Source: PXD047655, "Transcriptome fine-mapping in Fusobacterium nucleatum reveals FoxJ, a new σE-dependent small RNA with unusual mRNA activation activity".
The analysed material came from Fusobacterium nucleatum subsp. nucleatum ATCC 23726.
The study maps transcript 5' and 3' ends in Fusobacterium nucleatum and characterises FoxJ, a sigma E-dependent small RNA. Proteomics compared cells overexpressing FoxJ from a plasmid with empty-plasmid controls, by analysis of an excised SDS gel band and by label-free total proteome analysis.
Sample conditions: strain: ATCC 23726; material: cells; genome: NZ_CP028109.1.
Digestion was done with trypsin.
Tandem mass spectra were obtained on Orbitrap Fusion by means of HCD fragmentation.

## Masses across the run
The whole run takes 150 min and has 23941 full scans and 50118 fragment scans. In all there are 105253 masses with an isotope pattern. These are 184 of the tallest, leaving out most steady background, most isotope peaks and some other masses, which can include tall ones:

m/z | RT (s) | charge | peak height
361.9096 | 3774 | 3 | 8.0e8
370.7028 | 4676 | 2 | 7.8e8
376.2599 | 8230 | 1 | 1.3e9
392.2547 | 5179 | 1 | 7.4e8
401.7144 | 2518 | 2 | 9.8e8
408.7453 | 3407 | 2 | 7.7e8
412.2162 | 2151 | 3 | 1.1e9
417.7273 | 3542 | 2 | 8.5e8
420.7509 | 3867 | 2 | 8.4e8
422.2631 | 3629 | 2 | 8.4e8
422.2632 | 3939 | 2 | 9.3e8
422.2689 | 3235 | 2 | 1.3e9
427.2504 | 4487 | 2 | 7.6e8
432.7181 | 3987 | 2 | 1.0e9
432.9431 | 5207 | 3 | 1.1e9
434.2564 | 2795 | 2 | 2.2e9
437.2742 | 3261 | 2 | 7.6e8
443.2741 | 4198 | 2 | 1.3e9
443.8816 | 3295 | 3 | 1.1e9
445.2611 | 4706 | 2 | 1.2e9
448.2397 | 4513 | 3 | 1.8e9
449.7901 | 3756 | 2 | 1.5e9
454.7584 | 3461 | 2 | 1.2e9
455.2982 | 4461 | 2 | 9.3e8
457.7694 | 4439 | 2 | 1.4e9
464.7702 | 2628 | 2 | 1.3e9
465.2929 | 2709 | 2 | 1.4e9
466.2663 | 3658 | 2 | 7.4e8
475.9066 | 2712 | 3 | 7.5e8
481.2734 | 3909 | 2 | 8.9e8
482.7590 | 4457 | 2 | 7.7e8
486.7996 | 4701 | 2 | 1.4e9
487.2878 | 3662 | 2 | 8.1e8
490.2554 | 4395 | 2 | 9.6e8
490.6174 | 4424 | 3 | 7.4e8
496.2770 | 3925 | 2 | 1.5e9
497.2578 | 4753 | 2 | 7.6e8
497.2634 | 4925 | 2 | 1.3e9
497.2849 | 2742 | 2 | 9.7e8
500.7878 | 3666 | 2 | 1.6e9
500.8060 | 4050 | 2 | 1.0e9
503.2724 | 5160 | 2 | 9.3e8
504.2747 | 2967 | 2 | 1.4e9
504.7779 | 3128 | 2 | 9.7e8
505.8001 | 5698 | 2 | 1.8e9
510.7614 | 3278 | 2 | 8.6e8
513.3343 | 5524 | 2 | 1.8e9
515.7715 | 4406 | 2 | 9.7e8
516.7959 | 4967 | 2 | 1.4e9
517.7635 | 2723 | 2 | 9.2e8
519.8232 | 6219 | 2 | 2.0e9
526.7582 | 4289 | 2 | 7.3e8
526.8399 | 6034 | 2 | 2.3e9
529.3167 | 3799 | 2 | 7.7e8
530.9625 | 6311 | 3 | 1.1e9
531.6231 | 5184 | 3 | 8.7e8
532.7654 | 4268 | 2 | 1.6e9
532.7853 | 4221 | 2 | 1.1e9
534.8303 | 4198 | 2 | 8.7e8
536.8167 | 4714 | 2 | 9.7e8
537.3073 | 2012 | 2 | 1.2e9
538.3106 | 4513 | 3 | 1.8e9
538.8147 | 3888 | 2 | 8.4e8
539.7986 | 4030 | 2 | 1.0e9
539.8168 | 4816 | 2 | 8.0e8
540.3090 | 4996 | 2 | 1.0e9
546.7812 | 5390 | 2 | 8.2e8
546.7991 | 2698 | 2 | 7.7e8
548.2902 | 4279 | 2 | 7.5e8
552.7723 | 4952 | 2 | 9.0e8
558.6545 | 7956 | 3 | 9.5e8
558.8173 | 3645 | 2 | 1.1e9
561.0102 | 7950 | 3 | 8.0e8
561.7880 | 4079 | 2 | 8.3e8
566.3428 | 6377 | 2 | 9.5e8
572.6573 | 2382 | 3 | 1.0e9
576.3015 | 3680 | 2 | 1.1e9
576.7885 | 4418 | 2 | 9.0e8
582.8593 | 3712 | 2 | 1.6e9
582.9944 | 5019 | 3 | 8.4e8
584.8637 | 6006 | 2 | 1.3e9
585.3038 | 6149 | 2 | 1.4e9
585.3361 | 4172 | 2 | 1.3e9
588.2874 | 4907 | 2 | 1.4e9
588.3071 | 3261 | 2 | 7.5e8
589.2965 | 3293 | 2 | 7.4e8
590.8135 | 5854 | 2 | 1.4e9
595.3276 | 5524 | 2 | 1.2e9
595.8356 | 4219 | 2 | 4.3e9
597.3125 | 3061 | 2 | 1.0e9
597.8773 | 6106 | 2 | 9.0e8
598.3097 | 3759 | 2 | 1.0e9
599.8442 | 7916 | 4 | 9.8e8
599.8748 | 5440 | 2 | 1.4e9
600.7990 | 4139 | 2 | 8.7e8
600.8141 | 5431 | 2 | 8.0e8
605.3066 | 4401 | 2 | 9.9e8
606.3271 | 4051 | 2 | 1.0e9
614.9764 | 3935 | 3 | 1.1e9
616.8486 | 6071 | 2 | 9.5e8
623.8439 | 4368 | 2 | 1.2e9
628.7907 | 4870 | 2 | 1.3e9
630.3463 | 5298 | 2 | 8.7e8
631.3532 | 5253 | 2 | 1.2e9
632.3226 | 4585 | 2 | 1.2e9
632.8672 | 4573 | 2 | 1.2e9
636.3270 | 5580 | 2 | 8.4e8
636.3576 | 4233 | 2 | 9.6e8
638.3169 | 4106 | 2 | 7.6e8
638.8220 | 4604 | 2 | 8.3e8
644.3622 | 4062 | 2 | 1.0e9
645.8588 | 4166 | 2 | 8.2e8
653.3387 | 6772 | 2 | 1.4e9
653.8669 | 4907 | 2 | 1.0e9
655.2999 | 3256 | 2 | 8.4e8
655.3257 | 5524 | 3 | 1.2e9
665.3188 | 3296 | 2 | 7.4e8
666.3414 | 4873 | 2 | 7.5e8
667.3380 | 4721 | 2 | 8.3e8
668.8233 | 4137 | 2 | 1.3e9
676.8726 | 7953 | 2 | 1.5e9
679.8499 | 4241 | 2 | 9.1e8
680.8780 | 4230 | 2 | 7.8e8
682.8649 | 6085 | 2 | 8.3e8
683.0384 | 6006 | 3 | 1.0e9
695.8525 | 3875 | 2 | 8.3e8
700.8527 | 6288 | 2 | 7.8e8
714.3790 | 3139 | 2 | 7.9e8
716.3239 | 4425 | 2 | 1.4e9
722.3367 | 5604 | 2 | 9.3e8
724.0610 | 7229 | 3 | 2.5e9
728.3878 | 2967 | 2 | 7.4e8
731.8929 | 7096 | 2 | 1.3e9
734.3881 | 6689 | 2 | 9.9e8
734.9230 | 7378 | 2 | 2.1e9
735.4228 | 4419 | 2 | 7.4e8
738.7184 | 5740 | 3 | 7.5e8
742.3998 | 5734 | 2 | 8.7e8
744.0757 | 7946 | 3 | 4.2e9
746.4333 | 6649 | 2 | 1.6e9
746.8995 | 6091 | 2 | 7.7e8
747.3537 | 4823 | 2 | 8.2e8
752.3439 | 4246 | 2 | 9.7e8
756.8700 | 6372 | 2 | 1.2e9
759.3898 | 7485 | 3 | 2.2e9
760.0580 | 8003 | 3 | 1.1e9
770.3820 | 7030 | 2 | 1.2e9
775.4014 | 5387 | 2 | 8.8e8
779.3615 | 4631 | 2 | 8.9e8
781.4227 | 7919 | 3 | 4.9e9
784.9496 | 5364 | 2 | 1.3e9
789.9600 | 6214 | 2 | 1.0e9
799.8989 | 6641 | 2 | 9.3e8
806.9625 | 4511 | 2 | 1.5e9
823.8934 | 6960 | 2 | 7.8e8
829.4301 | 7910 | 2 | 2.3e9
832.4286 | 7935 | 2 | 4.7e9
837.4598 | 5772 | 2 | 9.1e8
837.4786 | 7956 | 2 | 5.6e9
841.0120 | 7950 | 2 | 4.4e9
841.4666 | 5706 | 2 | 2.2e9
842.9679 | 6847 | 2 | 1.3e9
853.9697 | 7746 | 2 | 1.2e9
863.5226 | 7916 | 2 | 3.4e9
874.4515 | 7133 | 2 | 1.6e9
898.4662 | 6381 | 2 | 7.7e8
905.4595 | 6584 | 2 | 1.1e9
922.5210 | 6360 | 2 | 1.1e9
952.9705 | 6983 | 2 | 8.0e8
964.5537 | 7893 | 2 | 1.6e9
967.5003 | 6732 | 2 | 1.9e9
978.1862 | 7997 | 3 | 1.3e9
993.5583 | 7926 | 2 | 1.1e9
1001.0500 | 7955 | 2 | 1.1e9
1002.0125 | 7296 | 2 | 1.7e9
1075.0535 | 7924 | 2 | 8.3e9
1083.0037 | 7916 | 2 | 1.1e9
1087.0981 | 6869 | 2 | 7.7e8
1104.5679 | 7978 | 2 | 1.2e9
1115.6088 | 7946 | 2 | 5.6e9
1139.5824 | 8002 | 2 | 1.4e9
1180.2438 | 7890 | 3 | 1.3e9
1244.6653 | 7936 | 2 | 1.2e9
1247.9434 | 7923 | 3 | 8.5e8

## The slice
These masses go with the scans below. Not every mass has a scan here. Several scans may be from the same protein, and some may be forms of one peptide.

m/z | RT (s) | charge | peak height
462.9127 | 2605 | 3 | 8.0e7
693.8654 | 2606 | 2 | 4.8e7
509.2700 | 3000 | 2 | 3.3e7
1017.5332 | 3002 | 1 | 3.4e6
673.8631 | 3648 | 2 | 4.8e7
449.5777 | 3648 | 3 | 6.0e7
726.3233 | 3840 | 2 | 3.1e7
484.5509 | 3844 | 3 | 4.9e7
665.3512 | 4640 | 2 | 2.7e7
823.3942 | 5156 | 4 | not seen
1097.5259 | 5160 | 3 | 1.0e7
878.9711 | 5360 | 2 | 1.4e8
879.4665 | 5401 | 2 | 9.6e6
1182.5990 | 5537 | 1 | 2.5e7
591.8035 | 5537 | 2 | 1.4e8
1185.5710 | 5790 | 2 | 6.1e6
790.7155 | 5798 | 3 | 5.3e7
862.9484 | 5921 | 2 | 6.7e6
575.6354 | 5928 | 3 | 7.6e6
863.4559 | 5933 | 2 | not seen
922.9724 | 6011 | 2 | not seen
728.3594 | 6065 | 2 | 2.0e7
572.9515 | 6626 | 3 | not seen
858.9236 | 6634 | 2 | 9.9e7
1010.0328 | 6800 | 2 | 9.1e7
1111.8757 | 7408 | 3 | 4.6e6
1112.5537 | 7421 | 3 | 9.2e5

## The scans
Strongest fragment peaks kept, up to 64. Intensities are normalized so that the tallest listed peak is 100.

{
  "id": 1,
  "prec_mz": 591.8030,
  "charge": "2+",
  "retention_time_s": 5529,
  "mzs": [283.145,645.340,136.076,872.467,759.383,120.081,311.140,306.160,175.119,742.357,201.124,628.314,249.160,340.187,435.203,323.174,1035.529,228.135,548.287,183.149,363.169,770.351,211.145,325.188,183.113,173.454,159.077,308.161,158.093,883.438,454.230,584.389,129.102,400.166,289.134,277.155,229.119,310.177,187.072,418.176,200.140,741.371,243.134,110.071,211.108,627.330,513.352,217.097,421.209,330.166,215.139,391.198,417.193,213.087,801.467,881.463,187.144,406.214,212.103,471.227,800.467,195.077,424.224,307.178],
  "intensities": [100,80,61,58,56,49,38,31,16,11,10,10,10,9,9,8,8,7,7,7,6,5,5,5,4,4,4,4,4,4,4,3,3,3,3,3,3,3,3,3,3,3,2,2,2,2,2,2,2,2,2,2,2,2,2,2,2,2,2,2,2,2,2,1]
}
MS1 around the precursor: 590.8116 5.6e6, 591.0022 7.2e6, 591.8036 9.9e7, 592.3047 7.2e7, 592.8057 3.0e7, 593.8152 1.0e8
Candidate sequences:
#1 FYINPIEMR, high, 99%
Source protein: Phosphoribosylformylglycinamidine synthase (purL, D5RA32)
Identified fragments: a2 283.15 | y5 645.34 | immonium Y 136.08 | y7 872.47 | y6 759.38 | immonium F 120.08 | b2 311.14 | y2 306.16 | y1 175.12 | y6-NH3 742.36 | y5-NH3 628.31 | internal-YI-CO 249.16 | internal-PIE 340.19 | y3 435.20 | y5^2+ 323.17 | y8 1035.53 | internal-IN 228.14 | y4 548.29 | internal-PI-CO 183.15 | internal-PI 211.15 | internal-INP 325.19 | y1-NH3 158.09 | internal-NPIE 454.23 | y2-NH3 289.13 | internal-YI 277.16 | y3-NH3 418.18 | internal-IN-CO 200.14 | y6-H2O 741.37 | internal-IE 243.13 | y5-H2O 627.33 | internal-IE-CO 215.14 | internal-YIN 391.20 | y3-H2O 417.19 | b3-H2O 406.21 | internal-NP 212.10 | internal-PIEM 471.23 | b3 424.22

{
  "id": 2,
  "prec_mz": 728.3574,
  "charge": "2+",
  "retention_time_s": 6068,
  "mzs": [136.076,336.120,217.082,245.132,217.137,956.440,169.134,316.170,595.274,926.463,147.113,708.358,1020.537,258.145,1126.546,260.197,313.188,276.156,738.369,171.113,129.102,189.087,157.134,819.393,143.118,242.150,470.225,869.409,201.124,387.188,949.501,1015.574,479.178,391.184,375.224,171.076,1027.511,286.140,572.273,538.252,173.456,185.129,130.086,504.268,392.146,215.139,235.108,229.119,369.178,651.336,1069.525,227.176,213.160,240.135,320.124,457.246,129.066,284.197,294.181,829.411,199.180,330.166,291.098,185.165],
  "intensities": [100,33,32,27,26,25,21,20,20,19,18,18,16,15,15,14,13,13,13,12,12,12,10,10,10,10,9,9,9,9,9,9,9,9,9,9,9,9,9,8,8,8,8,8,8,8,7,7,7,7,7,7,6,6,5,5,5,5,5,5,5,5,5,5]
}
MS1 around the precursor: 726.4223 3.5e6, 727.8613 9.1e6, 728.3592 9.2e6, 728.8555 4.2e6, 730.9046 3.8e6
Candidate sequences:
#1 TDLGLSMSFEDLK, high, 99%
Source protein: Phosphoribosylformylglycinamidine synthase (purL, D5RA32)
Identified fragments: b2 217.08 | y8 956.44 | y1 147.11 | internal-GLS 258.15 | y10 1126.55 | y2 260.20 | y6 738.37 | y1-H2O 129.10 | a2 189.09 | y7 869.41 | b4 387.19 | internal-SFED 479.18 | y3 375.22 | internal-DLG 286.14 | y1-NH3 130.09 | y4 504.27 | internal-FED 392.15 | b4-H2O 369.18 | y5 651.34 | y9 1069.53 | internal-GLS-H2O 240.14 | internal-LGL 284.20 | b3 330.17
Likely interfering peptide: DGYVALQLGFDEK (2+), giving y2 276.16 | b3 336.12 | y3 391.18 | y4 538.25 | y5 595.27 | y6 708.36 | y8 949.50 | y9 1020.54

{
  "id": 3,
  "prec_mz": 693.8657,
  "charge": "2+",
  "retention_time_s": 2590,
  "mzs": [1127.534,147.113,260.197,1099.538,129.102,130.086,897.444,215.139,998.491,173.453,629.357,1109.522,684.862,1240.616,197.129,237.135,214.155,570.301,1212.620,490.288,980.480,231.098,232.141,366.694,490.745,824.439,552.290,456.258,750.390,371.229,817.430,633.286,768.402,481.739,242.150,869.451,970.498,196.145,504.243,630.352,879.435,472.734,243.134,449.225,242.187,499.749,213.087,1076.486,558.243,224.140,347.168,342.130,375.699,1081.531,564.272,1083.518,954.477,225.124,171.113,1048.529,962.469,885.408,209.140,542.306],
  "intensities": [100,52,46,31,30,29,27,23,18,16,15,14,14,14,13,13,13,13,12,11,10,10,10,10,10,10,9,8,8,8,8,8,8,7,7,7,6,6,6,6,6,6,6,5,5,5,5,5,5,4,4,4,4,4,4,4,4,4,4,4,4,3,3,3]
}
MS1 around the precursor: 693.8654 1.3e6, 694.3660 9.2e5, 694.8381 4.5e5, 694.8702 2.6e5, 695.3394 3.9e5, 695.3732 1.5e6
Candidate sequences:
#1 EIGRNPTETEIK, high, 99%
Source protein: Phosphoribosylformylglycinamidine synthase (purL, D5RA32)
Identified fragments: b10 1127.53 | y1 147.11 | y2 260.20 | a10 1099.54 | y1-H2O 129.10 | y1-NH3 130.09 | b8 897.44 | a2 215.14 | b9 998.49 | b10-H2O 1109.52 | precursor-H2O^2+ 684.86 | b11 1240.62 | b5 570.30 | a11 1212.62 | y4 490.29 | b9-H2O 980.48 | internal-TE 231.10 | b9-H2O^2+ 490.75 | b5-H2O 552.29 | b4 456.26 | b7-H2O 750.39 | y3-H2O 371.23 | y7 817.43 | b7 768.40 | a8 869.45 | a9 970.50 | b8-H2O 879.44 | b2 243.13 | b8^2+ 449.23 | y2-H2O 242.19 | b9^2+ 499.75 | internal-TE-H2O 213.09 | internal-PTETE 558.24 | b7-H2O^2+ 375.70 | b10^2+ 564.27 | b2-H2O 225.12 | internal-IG 171.11 | a5 542.31

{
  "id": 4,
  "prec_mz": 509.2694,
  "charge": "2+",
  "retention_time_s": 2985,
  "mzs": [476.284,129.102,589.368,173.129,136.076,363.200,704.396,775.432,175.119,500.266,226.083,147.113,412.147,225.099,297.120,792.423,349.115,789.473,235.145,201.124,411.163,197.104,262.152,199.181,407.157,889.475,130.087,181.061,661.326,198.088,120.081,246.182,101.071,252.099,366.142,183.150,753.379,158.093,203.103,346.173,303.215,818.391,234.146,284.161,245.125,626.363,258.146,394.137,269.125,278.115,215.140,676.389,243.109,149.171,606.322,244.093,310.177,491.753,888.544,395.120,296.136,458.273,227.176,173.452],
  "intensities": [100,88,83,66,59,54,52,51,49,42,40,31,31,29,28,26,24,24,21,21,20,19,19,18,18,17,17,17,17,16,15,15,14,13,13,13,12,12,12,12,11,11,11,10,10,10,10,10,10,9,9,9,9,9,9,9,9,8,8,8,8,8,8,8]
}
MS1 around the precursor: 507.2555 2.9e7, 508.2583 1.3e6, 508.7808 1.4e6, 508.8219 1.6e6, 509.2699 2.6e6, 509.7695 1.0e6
Candidate sequences:
#1 QNADILTSR, high, 99%
Source protein: Phosphoribosylformylglycinamidine synthase (purL, D5RA32)
Identified fragments: y4 476.28 | y5 589.37 | y3 363.20 | y6 704.40 | y7 775.43 | y1 175.12 | precursor-H2O^2+ 500.27 | b2-NH3 226.08 | b4-NH3 412.15 | b2-H2O 225.10 | b3-NH3 297.12 | b4-H2O 411.16 | y2 262.15 | internal-IL-CO 199.18 | y8 889.48 | a1 101.07 | y1-NH3 158.09 | y3-NH3 346.17 | y2-NH3 245.13 | internal-LT 215.14 | b2 243.11 | b3-H2O 296.14 | y4-H2O 458.27 | internal-IL 227.18

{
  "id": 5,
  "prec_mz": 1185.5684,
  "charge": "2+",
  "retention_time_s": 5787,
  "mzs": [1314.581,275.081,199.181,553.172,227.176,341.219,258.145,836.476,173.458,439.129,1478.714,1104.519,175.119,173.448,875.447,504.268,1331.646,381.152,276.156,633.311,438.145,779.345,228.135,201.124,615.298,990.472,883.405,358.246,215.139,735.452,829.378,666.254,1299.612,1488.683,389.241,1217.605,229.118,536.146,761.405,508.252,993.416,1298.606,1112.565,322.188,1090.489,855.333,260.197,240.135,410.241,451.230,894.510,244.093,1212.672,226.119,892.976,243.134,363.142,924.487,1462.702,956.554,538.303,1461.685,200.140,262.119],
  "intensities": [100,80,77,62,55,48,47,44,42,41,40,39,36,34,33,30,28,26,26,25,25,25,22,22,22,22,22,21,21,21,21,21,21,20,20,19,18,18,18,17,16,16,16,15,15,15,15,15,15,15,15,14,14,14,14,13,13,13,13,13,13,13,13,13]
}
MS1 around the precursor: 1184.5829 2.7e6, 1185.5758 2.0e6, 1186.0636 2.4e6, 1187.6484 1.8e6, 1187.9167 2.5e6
Candidate sequences:
#1 LINC[+57.0215]YDIFNLNDNKEDIEK, high, 99%
Source protein: Phosphoribosylformylglycinamidine synthase (purL, D5RA32)
Identified fragments: a2 199.18 | internal-NC[+57.0215]YD 553.17 | b2 227.18 | b3 341.22 | y2-H2O 258.15 | internal-C[+57.0215]YD 439.13 | y12 1478.71 | y9 1104.52 | y7 875.45 | y4 504.27 | y11 1331.65 | y2 276.16 | y5 633.31 | internal-NC[+57.0215]Y 438.15 | b6 779.35 | y5-H2O 615.30 | y8 990.47 | y3 389.24 | y10 1217.61 | y6 761.41 | y12-NH3 1461.69

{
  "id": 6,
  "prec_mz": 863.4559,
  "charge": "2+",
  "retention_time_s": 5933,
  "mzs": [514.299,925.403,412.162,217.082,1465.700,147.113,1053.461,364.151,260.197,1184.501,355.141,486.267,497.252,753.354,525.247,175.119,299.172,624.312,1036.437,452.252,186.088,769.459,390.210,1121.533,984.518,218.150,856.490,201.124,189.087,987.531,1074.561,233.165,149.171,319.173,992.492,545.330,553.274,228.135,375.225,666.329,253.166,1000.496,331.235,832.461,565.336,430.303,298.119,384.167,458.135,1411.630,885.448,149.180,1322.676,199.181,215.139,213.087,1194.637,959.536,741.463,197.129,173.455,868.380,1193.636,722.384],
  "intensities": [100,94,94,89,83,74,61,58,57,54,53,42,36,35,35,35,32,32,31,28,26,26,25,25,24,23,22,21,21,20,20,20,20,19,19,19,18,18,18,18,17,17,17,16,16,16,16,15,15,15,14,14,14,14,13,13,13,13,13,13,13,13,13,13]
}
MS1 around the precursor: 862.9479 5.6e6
Candidate sequences:
#1 IRTDLGLSMSFEDLK with an M+1 precursor, high, 99%
Source protein: Phosphoribosylformylglycinamidine synthase (purL, D5RA32)
Identified fragments: b13 1465.70 | y1 147.11 | internal-SFE 364.15 | y2 260.20 | b4 486.27 | b7 769.46 | b8 856.49 | b9 987.53 | b10 1074.56 | y3 375.23 | b2-NH3 253.17 | a9 959.54 | a7 741.46

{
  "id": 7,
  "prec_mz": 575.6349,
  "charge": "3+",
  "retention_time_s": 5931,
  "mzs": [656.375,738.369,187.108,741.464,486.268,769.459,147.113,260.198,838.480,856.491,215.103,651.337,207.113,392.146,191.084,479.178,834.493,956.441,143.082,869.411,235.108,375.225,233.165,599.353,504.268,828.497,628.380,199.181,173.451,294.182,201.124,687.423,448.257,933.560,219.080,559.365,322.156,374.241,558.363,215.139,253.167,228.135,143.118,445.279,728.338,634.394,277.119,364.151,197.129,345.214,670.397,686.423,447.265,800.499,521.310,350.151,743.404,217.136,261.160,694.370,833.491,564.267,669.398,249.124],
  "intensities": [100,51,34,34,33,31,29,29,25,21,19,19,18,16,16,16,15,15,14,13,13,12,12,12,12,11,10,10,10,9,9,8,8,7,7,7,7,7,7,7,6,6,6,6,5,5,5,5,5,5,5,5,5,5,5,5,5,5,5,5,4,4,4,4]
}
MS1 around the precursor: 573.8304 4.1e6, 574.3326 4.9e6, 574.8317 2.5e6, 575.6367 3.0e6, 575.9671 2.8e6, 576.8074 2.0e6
Compared with scan 2, the neutral mass is about 269.18 Da heavier. The peaks in common include scan 2's y1, y2, y3, y4, y5, y6, y7 and y8. Shifted by that mass: that scan's b2 to 486.27 (b4 here), b3 to 599.35 (b5 here), b4 to 656.38 (b6 here).
Candidate sequences:
#1 IRTDLGLSMSFEDLK, high, 99%
Source protein: Phosphoribosylformylglycinamidine synthase (purL, D5RA32)
Identified fragments: b6 656.38 | y6 738.37 | a7 741.46 | b4 486.27 | b7 769.46 | y1 147.11 | y2 260.20 | b8-H2O 838.48 | b8 856.49 | y5 651.34 | internal-SF-CO 207.11 | internal-FED 392.15 | internal-SM-CO 191.08 | internal-SFED 479.18 | y8 956.44 | y7 869.41 | internal-SF 235.11 | y3 375.23 | b5 599.35 | y4 504.27 | a8 828.50 | a6 628.38 | internal-LS 201.12 | internal-SM 219.08 | b2-NH3 253.17 | internal-FE 277.12 | internal-SFE 364.15 | internal-FE-CO 249.12

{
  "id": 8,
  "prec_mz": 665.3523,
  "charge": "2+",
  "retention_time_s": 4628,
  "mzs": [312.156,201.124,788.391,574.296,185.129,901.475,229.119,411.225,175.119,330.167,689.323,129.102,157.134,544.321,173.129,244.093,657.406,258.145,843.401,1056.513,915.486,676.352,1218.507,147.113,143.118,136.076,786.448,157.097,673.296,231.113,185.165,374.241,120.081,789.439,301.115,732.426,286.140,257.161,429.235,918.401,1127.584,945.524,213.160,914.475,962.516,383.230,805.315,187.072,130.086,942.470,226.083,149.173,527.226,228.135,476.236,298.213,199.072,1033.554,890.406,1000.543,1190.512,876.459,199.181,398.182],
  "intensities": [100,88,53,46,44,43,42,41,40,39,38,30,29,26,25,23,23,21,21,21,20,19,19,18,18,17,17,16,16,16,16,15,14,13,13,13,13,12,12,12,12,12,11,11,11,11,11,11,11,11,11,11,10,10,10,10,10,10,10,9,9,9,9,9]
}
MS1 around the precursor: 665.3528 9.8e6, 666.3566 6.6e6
Candidate sequences:
#1 DLTVIVDGGGQQK, fairly high, 90%
Source protein: Chaperonin GroEL (groEL, Q8R5X7)
Identified fragments: b3-H2O 312.16 | a2 201.12 | y8 788.39 | y6 574.30 | y9 901.48 | b2 229.12 | b4-H2O 411.23 | b3 330.17 | y7 689.32 | y1-H2O 129.10 | y2-NH3 258.15 | y1 147.11 | internal-VI-CO 185.17 | y2-H2O 257.16 | b4 429.24 | internal-VI 213.16 | y1-NH3 130.09 | y10 1000.54

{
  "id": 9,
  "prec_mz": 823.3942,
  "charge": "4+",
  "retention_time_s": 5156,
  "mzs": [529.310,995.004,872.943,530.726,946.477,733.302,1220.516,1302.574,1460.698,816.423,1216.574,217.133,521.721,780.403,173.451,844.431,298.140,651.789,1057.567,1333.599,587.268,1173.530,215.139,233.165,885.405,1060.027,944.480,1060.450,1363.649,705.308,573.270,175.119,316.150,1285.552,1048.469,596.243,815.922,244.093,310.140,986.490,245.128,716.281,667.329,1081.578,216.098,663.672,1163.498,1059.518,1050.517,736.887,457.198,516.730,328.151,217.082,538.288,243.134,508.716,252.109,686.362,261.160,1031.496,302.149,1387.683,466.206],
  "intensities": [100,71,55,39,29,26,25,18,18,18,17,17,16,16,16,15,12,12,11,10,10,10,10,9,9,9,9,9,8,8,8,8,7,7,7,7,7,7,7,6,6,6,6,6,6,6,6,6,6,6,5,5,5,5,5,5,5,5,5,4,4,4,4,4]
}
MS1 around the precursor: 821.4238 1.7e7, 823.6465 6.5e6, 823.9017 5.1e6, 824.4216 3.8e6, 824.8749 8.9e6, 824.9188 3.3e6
Candidate sequences:
#1 NETHNHPTEIEPFGGASTC[+57.0215]LGGAIRDPLSGR, high, 99%
Source protein: Phosphoribosylformylglycinamidine synthase (purL, D5RA32)
Identified fragments: y5 529.31 | y20^2+ 995.00 | y18^2+ 872.94 | b9^2+ 530.73 | y19^2+ 946.48 | b6 733.30 | b11 1302.57 | internal-PF-CO 217.13 | b9-H2O^2+ 521.72 | y15^2+ 780.40 | y17^2+ 844.43 | b11^2+ 651.79 | b10^2+ 587.27 | b10 1173.53 | internal-EI-CO 215.14 | y21^2+ 13C 1060.03 | b9 1060.45 | a6 705.31 | y1 175.12 | b11-NH3 1285.55 | b5 596.24 | y16^2+ 815.92 | b2 244.09 | internal-PTE-H2O 310.14 | y20-NH3^2+ 986.49 | internal-PF 245.13 | b6-NH3 716.28 | internal-PTEIEP 667.33 | y11-NH3 1081.58 | a2 216.10 | y20^3+ 663.67 | y21^2+ 1059.52 | y21-H2O^2+ 1050.52 | y14^2+ 736.89 | b8-H2O^2+ 457.20 | internal-PTE 328.15 | internal-EI 243.13 | internal-HN 252.11 | y13^2+ 686.36 | y3-NH3 302.15 | b8^2+ 466.21

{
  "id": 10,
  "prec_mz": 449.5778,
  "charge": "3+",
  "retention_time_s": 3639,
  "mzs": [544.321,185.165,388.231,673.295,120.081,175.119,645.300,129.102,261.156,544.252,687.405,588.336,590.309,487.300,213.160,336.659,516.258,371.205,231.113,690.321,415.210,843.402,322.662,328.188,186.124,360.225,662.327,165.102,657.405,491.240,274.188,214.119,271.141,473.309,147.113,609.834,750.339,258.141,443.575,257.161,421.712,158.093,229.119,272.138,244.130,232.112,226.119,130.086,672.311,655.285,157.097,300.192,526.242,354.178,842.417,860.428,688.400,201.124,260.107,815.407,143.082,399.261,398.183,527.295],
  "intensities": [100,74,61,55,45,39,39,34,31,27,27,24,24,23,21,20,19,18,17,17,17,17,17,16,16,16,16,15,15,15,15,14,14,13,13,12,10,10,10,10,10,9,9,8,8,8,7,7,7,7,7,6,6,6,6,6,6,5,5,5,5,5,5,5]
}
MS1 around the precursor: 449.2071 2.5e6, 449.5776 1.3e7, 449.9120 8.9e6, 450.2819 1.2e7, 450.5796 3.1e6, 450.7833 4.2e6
Candidate sequences:
#1 QFREELGVNVR, high, 99%
Source protein: Phosphoribosylformylglycinamidine synthase (purL, D5RA32)
Identified fragments: y5 544.32 | y3 388.23 | b5-NH3 673.30 | immonium F 120.08 | y1 175.12 | internal-GV-CO 129.10 | b4-NH3 544.25 | y4 487.30 | b5-H2O^2+ 336.66 | y3-NH3 371.21 | b5 690.32 | b3-NH3 415.21 | b7-NH3 843.40 | internal-VN-CO 186.12 | a5 662.33 | y6 657.41 | y2 274.19 | internal-VN 214.12 | internal-GVN 271.14 | y10^2+ 609.83 | precursor-H2O^3+ 443.58 | y2-NH3 257.16 | b7-H2O^2+ 421.71 | y1-NH3 158.09 | b4-H2O^2+ 272.14 | b5-H2O 672.31 | internal-GV 157.10 | b7-H2O 842.42 | b7 860.43 | y5-NH3 527.30

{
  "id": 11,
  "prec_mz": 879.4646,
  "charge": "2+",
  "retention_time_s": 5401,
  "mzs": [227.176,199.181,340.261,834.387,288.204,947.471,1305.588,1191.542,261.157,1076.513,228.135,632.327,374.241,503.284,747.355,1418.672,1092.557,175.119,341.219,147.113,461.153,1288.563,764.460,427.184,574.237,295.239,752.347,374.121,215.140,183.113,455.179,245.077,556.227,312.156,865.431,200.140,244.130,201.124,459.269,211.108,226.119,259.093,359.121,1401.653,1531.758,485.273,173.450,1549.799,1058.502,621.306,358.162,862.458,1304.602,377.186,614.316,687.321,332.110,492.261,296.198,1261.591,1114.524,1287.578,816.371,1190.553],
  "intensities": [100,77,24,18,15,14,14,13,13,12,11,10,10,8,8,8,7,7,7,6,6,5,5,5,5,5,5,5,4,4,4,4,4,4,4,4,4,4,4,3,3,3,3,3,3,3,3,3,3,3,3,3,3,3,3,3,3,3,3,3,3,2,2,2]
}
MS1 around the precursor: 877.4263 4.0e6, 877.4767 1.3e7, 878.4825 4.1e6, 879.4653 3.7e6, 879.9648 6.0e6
Candidate sequences:
#1 IIILNDELSDEELNK, high, 99%
Source protein: Phosphoribosylformylglycinamidine synthase (purL, D5RA32) (or a close relative)
Identified fragments: b2 227.18 | a2 199.18 | b3 340.26 | y7 834.39 | y8 947.47 | y11 1305.59 | y10 1191.54 | y2 261.16 | y9 1076.51 | internal-LN 228.14 | y5 632.33 | y3 374.24 | y4 503.28 | y6 747.36 | y12 1418.67 | internal-ILN 341.22 | y1 147.11 | internal-SDEE 461.15 | y11-NH3 1288.56 | internal-DEE 374.12 | internal-LS-H2O 183.11 | internal-DE 245.08 | internal-LN-CO 200.14 | y2-NH3 244.13 | internal-LS 201.12 | internal-EE 259.09 | internal-NDE 359.12 | y12-NH3 1401.65 | y13 1531.76 | y4-H2O 485.27 | y9-H2O 1058.50 | internal-DEL 358.16 | y5-H2O 614.32 | internal-SDE 332.11 | y11-H2O 1287.58 | y7-H2O 816.37

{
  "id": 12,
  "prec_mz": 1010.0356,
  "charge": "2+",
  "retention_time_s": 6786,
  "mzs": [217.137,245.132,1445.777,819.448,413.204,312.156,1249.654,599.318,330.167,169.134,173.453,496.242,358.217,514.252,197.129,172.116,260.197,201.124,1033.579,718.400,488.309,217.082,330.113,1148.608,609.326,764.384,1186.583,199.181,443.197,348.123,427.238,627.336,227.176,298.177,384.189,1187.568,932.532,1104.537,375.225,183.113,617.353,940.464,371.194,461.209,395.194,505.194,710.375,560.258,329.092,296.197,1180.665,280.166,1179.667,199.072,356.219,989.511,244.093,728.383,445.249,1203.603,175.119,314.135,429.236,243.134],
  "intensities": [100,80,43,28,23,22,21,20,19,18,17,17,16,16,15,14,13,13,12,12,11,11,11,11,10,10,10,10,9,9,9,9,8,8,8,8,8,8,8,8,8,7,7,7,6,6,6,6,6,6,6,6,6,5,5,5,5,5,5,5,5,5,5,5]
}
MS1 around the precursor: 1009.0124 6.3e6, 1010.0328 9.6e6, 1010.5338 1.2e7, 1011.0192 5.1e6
Candidate sequences:
#1 MILSEPVTDTITTELDLK, high, 99%
Source protein: Phosphoribosylformylglycinamidine synthase (purL, D5RA32)
Identified fragments: a2 217.14 | b2 245.13 | y13 1445.78 | y7 819.45 | internal-SEPV 413.20 | internal-LSE-H2O 312.16 | y11 1249.65 | internal-LSE 330.17 | internal-PV-CO 169.13 | b3 358.22 | internal-PVTDT 514.25 | internal-PV 197.13 | y2 260.20 | internal-LS 201.12 | y9 1033.58 | y6 718.40 | y4 488.31 | internal-SE 217.08 | y10 1148.61 | internal-IL-CO 199.18 | b4-H2O 427.24 | internal-PVTDTI 627.34 | internal-IL 227.18 | internal-PVT 298.18 | y8 932.53 | y3 375.23 | internal-LS-H2O 183.11 | y5 617.35 | internal-PVT-H2O 280.17 | internal-SE-H2O 199.07 | b4 445.25 | internal-SEP 314.14 | internal-EL 243.13

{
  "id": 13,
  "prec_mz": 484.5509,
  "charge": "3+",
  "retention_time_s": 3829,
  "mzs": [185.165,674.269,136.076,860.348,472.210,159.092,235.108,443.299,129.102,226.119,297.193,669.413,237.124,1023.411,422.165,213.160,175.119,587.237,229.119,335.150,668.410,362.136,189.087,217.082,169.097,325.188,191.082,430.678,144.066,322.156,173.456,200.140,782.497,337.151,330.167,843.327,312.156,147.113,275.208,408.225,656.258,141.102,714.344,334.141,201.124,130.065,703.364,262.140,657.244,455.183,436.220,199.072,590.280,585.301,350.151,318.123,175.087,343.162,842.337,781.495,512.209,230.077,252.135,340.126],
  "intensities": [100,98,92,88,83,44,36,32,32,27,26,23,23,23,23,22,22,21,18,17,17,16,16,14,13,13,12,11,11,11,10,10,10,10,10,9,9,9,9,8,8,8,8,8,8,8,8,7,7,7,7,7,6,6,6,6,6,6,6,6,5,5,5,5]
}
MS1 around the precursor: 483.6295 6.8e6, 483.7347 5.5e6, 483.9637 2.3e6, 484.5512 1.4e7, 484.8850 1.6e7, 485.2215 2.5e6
Candidate sequences:
#1 VLDTYWSDHC[+57.0215]R, high, 99%
Source protein: Phosphoribosylformylglycinamidine synthase (purL, D5RA32)
Identified fragments: a2 185.17 | y5 674.27 | immonium Y 136.08 | y6 860.35 | y3 472.21 | immonium W 159.09 | y7 1023.41 | y6-NH3^2+ 422.17 | b2 213.16 | y1 175.12 | y4 587.24 | internal-LD 229.12 | y2 335.15 | internal-DT-CO 189.09 | internal-DT 217.08 | y6^2+ 430.68 | internal-YW-CO 322.16 | internal-LDT 330.17 | y6-NH3 843.33 | internal-LDT-H2O 312.16 | y5-H2O 656.26 | internal-LD-CO 201.12 | y5-NH3 657.24 | y3-NH3 455.18 | internal-DT-H2O 199.07 | internal-YW 350.15 | y2-NH3 318.12 | y6-H2O 842.34 | y7^2+ 512.21 | internal-SDH 340.13

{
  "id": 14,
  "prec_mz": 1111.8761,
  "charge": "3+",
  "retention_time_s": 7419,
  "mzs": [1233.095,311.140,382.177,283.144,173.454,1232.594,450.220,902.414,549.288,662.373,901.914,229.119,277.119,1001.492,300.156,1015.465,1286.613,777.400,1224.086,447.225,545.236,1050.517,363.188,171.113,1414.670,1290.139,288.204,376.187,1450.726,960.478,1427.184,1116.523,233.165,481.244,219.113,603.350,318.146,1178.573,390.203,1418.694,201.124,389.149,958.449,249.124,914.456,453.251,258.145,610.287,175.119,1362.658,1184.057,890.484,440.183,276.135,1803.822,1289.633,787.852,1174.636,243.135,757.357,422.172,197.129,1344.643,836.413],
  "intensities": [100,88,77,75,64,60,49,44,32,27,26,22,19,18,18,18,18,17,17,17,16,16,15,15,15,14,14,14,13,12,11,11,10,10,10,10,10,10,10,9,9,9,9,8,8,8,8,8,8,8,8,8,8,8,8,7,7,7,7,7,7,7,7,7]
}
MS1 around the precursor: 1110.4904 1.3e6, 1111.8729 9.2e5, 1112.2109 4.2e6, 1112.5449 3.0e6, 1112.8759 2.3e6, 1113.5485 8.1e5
Candidate sequences:
#1 YFAVEFLPGQFDQRADSALQC[+57.0215]IDIVSSEK, high, 99%
Source protein: Phosphoribosylformylglycinamidine synthase (purL, D5RA32)
Identified fragments: y22^2+ 13C 1233.10 | b2 311.14 | b3 382.18 | a2 283.14 | y22^2+ 1232.59 | y4 450.22 | y5 549.29 | y6 662.37 | internal-VE 229.12 | internal-EF 277.12 | internal-AVE 300.16 | y7 777.40 | y22-NH3^2+ 1224.09 | internal-FAVE 447.23 | internal-PGQFD 545.24 | y9 1050.52 | y3 363.19 | internal-AV 171.11 | b12 1414.67 | internal-VEF 376.19 | y17^2+ 960.48 | y25^2+ 1427.18 | b4 481.24 | internal-FA 219.11 | y10 1178.57 | internal-EFL 390.20 | internal-VE-CO 201.12 | internal-C[+57.0215]ID 389.15 | internal-EF-CO 249.12 | a4 453.25 | y2-H2O 258.15 | b5 610.29 | y24^2+ 1362.66 | y21^2+ 1184.06 | y8 890.48 | internal-QF 276.14 | b6 757.36

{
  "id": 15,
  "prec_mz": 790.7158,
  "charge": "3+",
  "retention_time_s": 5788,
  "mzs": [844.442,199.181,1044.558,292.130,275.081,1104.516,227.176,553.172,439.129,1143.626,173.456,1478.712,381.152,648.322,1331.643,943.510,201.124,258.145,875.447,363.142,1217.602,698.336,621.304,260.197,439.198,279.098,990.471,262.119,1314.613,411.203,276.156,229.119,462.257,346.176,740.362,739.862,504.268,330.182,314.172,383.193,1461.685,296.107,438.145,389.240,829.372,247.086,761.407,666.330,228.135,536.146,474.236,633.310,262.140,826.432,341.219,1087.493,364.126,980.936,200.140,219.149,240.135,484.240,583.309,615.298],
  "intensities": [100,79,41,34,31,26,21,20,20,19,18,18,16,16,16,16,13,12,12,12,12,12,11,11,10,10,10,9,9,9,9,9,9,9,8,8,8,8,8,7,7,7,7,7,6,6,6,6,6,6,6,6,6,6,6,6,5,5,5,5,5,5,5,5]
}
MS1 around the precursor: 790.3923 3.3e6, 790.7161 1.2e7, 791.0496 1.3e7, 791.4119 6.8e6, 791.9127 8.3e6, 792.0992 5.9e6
Same neutral mass as scan 5, in a different charge state and at about the same time. Shared peaks include that scan's y5, y6, y7, y8, y9, y10, y11 and y12.
Candidate sequences:
#1 LINC[+57.0215]YDIFNLNDNKEDIEK, high, 99%
Source protein: Phosphoribosylformylglycinamidine synthase (purL, D5RA32)
Identified fragments: a2 199.18 | y9 1104.52 | b2 227.18 | internal-NC[+57.0215]YD 553.17 | internal-C[+57.0215]YD 439.13 | y12 1478.71 | y11 1331.64 | y2-H2O 258.15 | y7 875.45 | y10 1217.60 | y8 990.47 | y11-NH3 1314.61 | y2 276.16 | y12^2+ 13C 740.36 | y12^2+ 739.86 | y4 504.27 | y12-NH3 1461.69 | internal-NC[+57.0215]Y 438.15 | y3 389.24 | y6 761.41 | y11^2+ 666.33 | y5 633.31 | b3 341.22 | y9-NH3 1087.49 | y5-H2O 615.30

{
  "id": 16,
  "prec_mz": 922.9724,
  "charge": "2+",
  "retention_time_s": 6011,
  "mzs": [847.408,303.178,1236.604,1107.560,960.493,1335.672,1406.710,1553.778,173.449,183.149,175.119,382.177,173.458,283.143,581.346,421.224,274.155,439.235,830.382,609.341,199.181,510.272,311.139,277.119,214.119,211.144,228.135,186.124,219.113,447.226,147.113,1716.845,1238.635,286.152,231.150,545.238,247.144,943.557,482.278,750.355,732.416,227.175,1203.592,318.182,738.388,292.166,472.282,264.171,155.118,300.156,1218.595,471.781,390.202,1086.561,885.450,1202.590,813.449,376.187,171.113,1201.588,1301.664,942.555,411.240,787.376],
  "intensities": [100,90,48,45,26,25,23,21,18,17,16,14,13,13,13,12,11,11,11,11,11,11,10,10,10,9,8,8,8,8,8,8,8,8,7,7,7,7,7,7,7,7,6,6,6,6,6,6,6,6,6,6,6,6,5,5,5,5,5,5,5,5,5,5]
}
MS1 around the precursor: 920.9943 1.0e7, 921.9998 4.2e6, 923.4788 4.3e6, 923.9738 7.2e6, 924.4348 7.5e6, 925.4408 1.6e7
Candidate sequences:
#1 KYFAVEFLPGQFDQR, high, 99%
Source protein: Phosphoribosylformylglycinamidine synthase (purL, D5RA32)
Identified fragments: y7 847.41 | y2 303.18 | y10 1236.60 | y9 1107.56 | y8 960.49 | y11 1335.67 | y12 1406.71 | y13 1553.78 | internal-LP-CO 183.15 | y1 175.12 | internal-YFA 382.18 | internal-PGQ 283.14 | a5 581.35 | b3-H2O 421.22 | b2-H2O 274.16 | b3 439.24 | y7-NH3 830.38 | b5 609.34 | b4 510.27 | internal-YF 311.14 | internal-EF 277.12 | internal-LP 211.14 | internal-FA 219.11 | internal-FAVE 447.23 | y14 1716.85 | y2-NH3 286.15 | internal-PGQFD 545.24 | a4 482.28 | y6 750.36 | internal-FAV 318.18 | b6 738.39 | b2 292.17 | a2 264.17 | internal-AVE 300.16 | y10-H2O 1218.60 | internal-EFL 390.20 | b7 885.45 | internal-VEF 376.19 | internal-AV 171.11 | a3 411.24

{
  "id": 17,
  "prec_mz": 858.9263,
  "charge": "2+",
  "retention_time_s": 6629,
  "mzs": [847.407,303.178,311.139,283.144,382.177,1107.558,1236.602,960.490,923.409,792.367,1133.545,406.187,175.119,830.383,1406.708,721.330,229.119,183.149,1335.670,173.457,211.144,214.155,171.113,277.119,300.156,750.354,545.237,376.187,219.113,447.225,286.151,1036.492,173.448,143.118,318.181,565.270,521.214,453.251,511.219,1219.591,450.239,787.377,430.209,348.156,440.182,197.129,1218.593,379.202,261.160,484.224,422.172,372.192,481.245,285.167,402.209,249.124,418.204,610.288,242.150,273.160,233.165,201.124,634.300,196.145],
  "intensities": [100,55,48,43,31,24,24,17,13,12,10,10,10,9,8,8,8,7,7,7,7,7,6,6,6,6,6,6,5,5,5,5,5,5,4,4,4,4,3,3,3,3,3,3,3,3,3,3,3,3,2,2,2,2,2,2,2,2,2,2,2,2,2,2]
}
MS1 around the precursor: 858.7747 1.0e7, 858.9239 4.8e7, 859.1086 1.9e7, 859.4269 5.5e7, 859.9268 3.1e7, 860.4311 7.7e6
Against scan 16, this peptide measures about 128.09 Da lighter. Shared peaks include that scan's y2, y6, y7, y8, y9, y10, y11 and y12. Moved by the same mass: scan 16's b3 to 311.14 (b2 here), b4 to 382.18 (b3 here), b5 to 481.25 (b4 here), b6 to 610.29 (b5 here).
Candidate sequences:
#1 YFAVEFLPGQFDQR, high, 99%
Source protein: Phosphoribosylformylglycinamidine synthase (purL, D5RA32)
Identified fragments: y7 847.41 | y2 303.18 | b2 311.14 | a2 283.14 | b3 382.18 | y9 1107.56 | y10 1236.60 | y8 960.49 | y1 175.12 | y7-NH3 830.38 | y12 1406.71 | internal-VE 229.12 | internal-LP-CO 183.15 | y11 1335.67 | internal-LP 211.14 | internal-AV 171.11 | internal-EF 277.12 | internal-AVE 300.16 | y6 750.35 | internal-PGQFD 545.24 | internal-VEF 376.19 | internal-FA 219.11 | internal-FAVE 447.23 | y2-NH3 286.15 | internal-AV-CO 143.12 | internal-FAV 318.18 | y4 565.27 | a4 453.25 | y10-H2O 13C 1219.59 | internal-PGQF 430.21 | y10-H2O 1218.59 | internal-FL 261.16 | b4 481.25 | y2-H2O 285.17 | internal-EF-CO 249.12 | y3 418.20 | b5 610.29 | internal-FL-CO 233.17 | internal-VE-CO 201.12
Likely interfering peptide: QILSLLHTTSPSYPLMASLDC[+57.0215]AR (3+), giving b2 242.15 | y3 406.19 | y4 521.21 | y5 634.30 | y6 721.33 | y7 792.37 | y8 923.41 | y9 1036.49 | y10 1133.55

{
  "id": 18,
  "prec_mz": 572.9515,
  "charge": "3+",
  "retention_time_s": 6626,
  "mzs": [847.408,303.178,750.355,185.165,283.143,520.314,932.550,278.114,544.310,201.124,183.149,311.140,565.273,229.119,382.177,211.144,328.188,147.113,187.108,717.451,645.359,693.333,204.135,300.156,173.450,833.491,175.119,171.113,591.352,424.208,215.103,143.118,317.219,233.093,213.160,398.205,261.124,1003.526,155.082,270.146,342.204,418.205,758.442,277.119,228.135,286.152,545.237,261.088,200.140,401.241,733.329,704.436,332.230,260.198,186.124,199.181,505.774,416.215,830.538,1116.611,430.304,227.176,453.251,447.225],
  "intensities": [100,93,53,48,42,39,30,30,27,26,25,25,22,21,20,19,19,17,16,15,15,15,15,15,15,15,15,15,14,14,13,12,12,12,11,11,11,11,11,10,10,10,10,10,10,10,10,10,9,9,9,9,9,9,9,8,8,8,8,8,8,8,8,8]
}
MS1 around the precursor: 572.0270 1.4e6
The same neutral mass as scan 17, in a different charge state and at about the same time. Recurring here: that scan's b2, b3, y1, y2, y3, y4, y6 and y7.
Candidate sequences:
#1 YFAVEFLPGQFDQR, high, 99%
Source protein: Phosphoribosylformylglycinamidine synthase (purL, D5RA32)
Identified fragments: y7 847.41 | y2 303.18 | y6 750.36 | y4^2+ 283.14 | b2 311.14 | y4 565.27 | b3 382.18 | y5 693.33 | internal-AVE 300.16 | y1 175.12 | y7^2+ 424.21 | y3 418.21 | y2-NH3 286.15 | internal-PGQFD 545.24 | y6-NH3 733.33 | internal-FAVE 447.23

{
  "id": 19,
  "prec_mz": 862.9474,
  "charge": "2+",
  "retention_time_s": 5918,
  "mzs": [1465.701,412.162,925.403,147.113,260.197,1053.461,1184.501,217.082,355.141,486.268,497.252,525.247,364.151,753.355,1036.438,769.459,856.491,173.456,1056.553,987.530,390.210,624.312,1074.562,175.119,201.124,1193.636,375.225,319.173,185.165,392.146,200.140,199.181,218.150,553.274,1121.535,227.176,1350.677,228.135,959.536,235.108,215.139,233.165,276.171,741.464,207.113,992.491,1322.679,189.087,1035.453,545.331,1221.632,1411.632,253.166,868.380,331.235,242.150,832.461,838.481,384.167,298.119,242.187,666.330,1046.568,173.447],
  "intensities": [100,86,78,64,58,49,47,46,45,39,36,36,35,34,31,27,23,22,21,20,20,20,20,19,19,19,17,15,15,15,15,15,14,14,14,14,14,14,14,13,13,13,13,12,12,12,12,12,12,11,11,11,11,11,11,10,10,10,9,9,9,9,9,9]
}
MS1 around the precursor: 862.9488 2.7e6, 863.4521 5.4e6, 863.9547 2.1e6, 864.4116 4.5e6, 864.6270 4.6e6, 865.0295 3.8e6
Same neutral mass as scan 7, in a different charge state and at about the same time. Recurring here: that scan's b4, b7, b8, y1, y2 and y3.
Candidate sequences:
#1 IRTDLGLSMSFEDLK, high, 99%
Source protein: Phosphoribosylformylglycinamidine synthase (purL, D5RA32)
Identified fragments: b13 1465.70 | y1 147.11 | y2 260.20 | b4 486.27 | internal-SFE 364.15 | b7 769.46 | b8 856.49 | b10-H2O 1056.55 | b9 987.53 | b10 1074.56 | a11 1193.64 | y3 375.23 | internal-FED 392.15 | b12 1350.68 | a9 959.54 | a7 741.46 | a12 1322.68 | b11 1221.63 | b2-NH3 253.17 | b8-H2O 838.48 | y2-H2O 242.19 | a10 1046.57

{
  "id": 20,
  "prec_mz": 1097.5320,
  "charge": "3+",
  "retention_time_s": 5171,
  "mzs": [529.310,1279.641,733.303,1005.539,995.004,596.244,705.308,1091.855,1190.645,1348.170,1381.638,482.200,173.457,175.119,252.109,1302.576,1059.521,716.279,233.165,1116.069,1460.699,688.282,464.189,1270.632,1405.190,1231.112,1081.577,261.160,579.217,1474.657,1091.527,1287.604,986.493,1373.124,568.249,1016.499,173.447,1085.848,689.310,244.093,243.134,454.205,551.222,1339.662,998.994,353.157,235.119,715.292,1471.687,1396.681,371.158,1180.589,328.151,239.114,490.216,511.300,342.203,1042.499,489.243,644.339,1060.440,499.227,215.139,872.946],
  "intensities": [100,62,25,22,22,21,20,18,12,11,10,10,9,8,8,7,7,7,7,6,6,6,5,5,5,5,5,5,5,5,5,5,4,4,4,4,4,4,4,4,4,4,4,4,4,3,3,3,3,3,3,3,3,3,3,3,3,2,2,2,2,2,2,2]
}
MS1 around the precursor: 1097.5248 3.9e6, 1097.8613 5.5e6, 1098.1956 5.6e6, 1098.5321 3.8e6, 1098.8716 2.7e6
Same neutral mass as scan 9, at another charge and at about the same time. Recurring here: scan 9's b6, b9, b11, y1, y5, y18^2+, y20^2+ and y21^2+.
Candidate sequences:
#1 NETHNHPTEIEPFGGASTC[+57.0215]LGGAIRDPLSGR, fairly high, 90%
Source protein: Phosphoribosylformylglycinamidine synthase (purL, D5RA32)
Identified fragments: y5 529.31 | y25^2+ 1279.64 | b6 733.30 | y20^2+ 995.00 | b5 596.24 | a6 705.31 | precursor-NH3^3+ 1091.86 | y26^2+ 1348.17 | b26^2+ 1381.64 | b4 482.20 | y1 175.12 | internal-HN 252.11 | b11 1302.58 | y21^2+ 1059.52 | b6-NH3 716.28 | y22^2+ 1116.07 | b4-H2O 464.19 | y25-H2O^2+ 1270.63 | y27^2+ 1405.19 | y24^2+ 1231.11 | y11-NH3 1081.58 | b5-NH3 579.22 | precursor-H2O^3+ 1091.53 | y20-NH3^2+ 986.49 | b26-NH3^2+ 1373.12 | a5 568.25 | y29^3+ 1016.50 | b2 244.09 | internal-EI 243.13 | a4 454.21 | y26-NH3^2+ 1339.66 | internal-THN 353.16 | internal-HP 235.12 | b6-H2O 715.29 | y27-NH3^2+ 1396.68 | y23^2+ 1180.59 | internal-PTE 328.15 | internal-TH 239.11 | internal-THNH 490.22 | y5-H2O 511.30 | y6 644.34 | b9 1060.44 | internal-EI-CO 215.14 | y18^2+ 872.95

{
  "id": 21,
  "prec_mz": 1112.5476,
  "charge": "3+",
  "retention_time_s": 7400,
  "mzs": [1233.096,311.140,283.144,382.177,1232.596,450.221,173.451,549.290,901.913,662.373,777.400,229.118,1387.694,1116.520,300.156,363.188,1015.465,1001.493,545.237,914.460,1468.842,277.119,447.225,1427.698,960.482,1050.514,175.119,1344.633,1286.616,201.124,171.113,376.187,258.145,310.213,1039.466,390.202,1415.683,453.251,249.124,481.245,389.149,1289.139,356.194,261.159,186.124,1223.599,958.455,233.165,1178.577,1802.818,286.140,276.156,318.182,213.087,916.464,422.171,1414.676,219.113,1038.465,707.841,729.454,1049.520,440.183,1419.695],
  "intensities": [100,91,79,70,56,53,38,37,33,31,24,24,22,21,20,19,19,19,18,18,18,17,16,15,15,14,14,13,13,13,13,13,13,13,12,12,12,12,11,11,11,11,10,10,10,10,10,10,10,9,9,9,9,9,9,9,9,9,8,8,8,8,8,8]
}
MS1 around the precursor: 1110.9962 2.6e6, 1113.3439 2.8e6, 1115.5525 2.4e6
Candidate sequences:
#1 YFAVEFLPGQFDQRADSALQC[+57.0215]IDIVSSEK with an M+2 precursor, high, 99%
Source protein: Phosphoribosylformylglycinamidine synthase (purL, D5RA32)
Identified fragments: y22^2+ 13C 1233.10 | b2 311.14 | a2 283.14 | b3 382.18 | y22^2+ 1232.60 | y4 450.22 | y5 549.29 | y6 662.37 | y7 777.40 | internal-VE 229.12 | internal-AVE 300.16 | y3 363.19 | internal-PGQFD 545.24 | internal-EF 277.12 | internal-FAVE 447.23 | y17^2+ 960.48 | y9 1050.51 | internal-VE-CO 201.12 | internal-AV 171.11 | internal-VEF 376.19 | y2-H2O 258.15 | internal-EFL 390.20 | b12 13C 1415.68 | a4 453.25 | internal-EF-CO 249.12 | b4 481.25 | internal-C[+57.0215]ID 389.15 | y23^2+ 1289.14 | internal-FL 261.16 | y22-H2O^2+ 1223.60 | internal-FL-CO 233.17 | y10 1178.58 | y2 276.16 | internal-FAV 318.18 | b12 1414.68 | internal-FA 219.11

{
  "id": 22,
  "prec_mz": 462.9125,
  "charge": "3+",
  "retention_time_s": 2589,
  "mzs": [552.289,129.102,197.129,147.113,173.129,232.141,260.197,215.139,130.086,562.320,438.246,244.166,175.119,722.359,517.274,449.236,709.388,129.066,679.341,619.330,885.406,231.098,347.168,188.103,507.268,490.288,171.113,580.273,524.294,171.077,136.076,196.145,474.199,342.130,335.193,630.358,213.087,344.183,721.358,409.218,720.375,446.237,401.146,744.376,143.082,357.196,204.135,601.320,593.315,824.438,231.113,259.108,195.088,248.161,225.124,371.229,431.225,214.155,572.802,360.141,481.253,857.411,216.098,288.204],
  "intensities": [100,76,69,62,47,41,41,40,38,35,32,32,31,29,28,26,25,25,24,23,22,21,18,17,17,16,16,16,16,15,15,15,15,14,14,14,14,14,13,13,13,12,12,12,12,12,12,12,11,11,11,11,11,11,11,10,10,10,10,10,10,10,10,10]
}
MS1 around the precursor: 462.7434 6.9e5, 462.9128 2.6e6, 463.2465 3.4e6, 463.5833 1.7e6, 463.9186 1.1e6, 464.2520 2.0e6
Same neutral mass as scan 3, in a different charge state and at about the same time. Shared peaks include scan 3's y1, y2 and y4.
Candidate sequences:
#1 EIGRNPTETEIK, high, 99%
Source protein: Phosphoribosylformylglycinamidine synthase (purL, D5RA32)
Identified fragments: b5-H2O 552.29 | y1-H2O 129.10 | y1 147.11 | y2 260.20 | a2 215.14 | y1-NH3 130.09 | b4-H2O 438.25 | y5 619.33 | y4 490.29 | internal-ETE-H2O 342.13 | internal-TEI 344.18 | y7^2+ 409.22 | y6 720.38 | y5-H2O 601.32 | b2-H2O 225.12 | y3-H2O 371.23 | y10^2+ 572.80 | internal-ETE 360.14

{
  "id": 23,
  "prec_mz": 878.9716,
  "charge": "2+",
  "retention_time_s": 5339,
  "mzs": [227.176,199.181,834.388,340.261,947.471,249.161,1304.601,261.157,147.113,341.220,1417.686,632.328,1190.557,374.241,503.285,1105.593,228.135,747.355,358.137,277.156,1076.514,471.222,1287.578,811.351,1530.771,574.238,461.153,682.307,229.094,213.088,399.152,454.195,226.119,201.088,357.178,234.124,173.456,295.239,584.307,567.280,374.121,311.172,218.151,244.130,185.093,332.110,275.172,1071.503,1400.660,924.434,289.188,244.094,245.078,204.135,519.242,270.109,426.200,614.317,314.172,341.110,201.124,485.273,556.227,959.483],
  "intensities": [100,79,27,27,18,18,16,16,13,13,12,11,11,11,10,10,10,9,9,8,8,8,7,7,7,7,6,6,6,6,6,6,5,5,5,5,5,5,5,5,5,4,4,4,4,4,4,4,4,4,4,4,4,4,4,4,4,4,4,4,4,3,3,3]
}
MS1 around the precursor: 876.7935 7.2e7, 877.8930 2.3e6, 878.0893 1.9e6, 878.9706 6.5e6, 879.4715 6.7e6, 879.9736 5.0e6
Candidate sequences:
#1 IIILNNELSDEELNK, high, 99%
Source protein: Phosphoribosylformylglycinamidine synthase (purL, D5RA32)
Identified fragments: b2 227.18 | a2 199.18 | y7 834.39 | b3 340.26 | y8 947.47 | y11 1304.60 | y2 261.16 | y1 147.11 | internal-ILN 341.22 | y12 1417.69 | y5 632.33 | y10 1190.56 | y3 374.24 | y4 503.29 | internal-LN 228.14 | y6 747.36 | internal-NNE 358.14 | y9 1076.51 | internal-LNNE 471.22 | y11-NH3 1287.58 | y13 1530.77 | internal-SDEE 461.15 | internal-NN 229.09 | internal-NEL 357.18 | internal-DEE 374.12 | y2-NH3 244.13 | internal-SDE 332.11 | y12-NH3 1400.66 | internal-NE 244.09 | internal-DE 245.08 | y5-H2O 614.32 | internal-LS 201.12 | y4-H2O 485.27

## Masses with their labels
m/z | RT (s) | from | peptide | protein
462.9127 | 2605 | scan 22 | EIGRNPTETEIK | purL
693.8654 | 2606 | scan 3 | EIGRNPTETEIK | purL
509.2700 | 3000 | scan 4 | QNADILTSR | purL
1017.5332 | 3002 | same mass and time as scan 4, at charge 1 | QNADILTSR | purL
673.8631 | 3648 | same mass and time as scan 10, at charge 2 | QFREELGVNVR | purL
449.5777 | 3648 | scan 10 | QFREELGVNVR | purL
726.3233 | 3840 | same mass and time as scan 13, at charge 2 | VLDTYWSDHC[+57.0215]R | purL
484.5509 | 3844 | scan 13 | VLDTYWSDHC[+57.0215]R | purL
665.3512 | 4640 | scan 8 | DLTVIVDGGGQQK | groEL
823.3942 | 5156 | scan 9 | NETHNHPTEIEPFGGASTC[+57.0215]LGGAIRDPLSGR | purL
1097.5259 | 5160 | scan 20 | NETHNHPTEIEPFGGASTC[+57.0215]LGGAIRDPLSGR | purL
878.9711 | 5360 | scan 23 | IIILNNELSDEELNK | purL
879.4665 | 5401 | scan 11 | IIILNDELSDEELNK | purL (or a close relative)
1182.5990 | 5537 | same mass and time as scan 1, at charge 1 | FYINPIEMR | purL
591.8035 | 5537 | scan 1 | FYINPIEMR | purL
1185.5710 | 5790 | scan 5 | LINC[+57.0215]YDIFNLNDNKEDIEK | purL
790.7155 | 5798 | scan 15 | LINC[+57.0215]YDIFNLNDNKEDIEK | purL
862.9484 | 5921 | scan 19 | IRTDLGLSMSFEDLK | purL
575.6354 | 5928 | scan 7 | IRTDLGLSMSFEDLK | purL
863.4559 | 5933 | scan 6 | IRTDLGLSMSFEDLK with an M+1 precursor | purL
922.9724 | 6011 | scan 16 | KYFAVEFLPGQFDQR | purL
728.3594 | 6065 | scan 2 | TDLGLSMSFEDLK | purL
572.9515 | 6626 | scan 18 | YFAVEFLPGQFDQR | purL
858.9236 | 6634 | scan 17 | YFAVEFLPGQFDQR | purL
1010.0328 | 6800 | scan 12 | MILSEPVTDTITTELDLK | purL
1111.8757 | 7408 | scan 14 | YFAVEFLPGQFDQRADSALQC[+57.0215]IDIVSSEK | purL
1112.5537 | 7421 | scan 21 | YFAVEFLPGQFDQRADSALQC[+57.0215]IDIVSSEK with an M+2 precursor | purL

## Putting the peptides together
- Scans 1, 2, 3, 4, 5, 6, 7, 9, 10, 11, 12, 13, 14, 15, 16, 17, 18, 19, 20, 21, 22 and 23: 15 peptides of Phosphoribosylformylglycinamidine synthase (purL, D5RA32). These scans cover residues 28-38, 42-60, 64-81, 84-137, 141-149, 184-198, 206-228 and 327-357 of its 1249 residues. 1 of the peptides could also come from a close relative.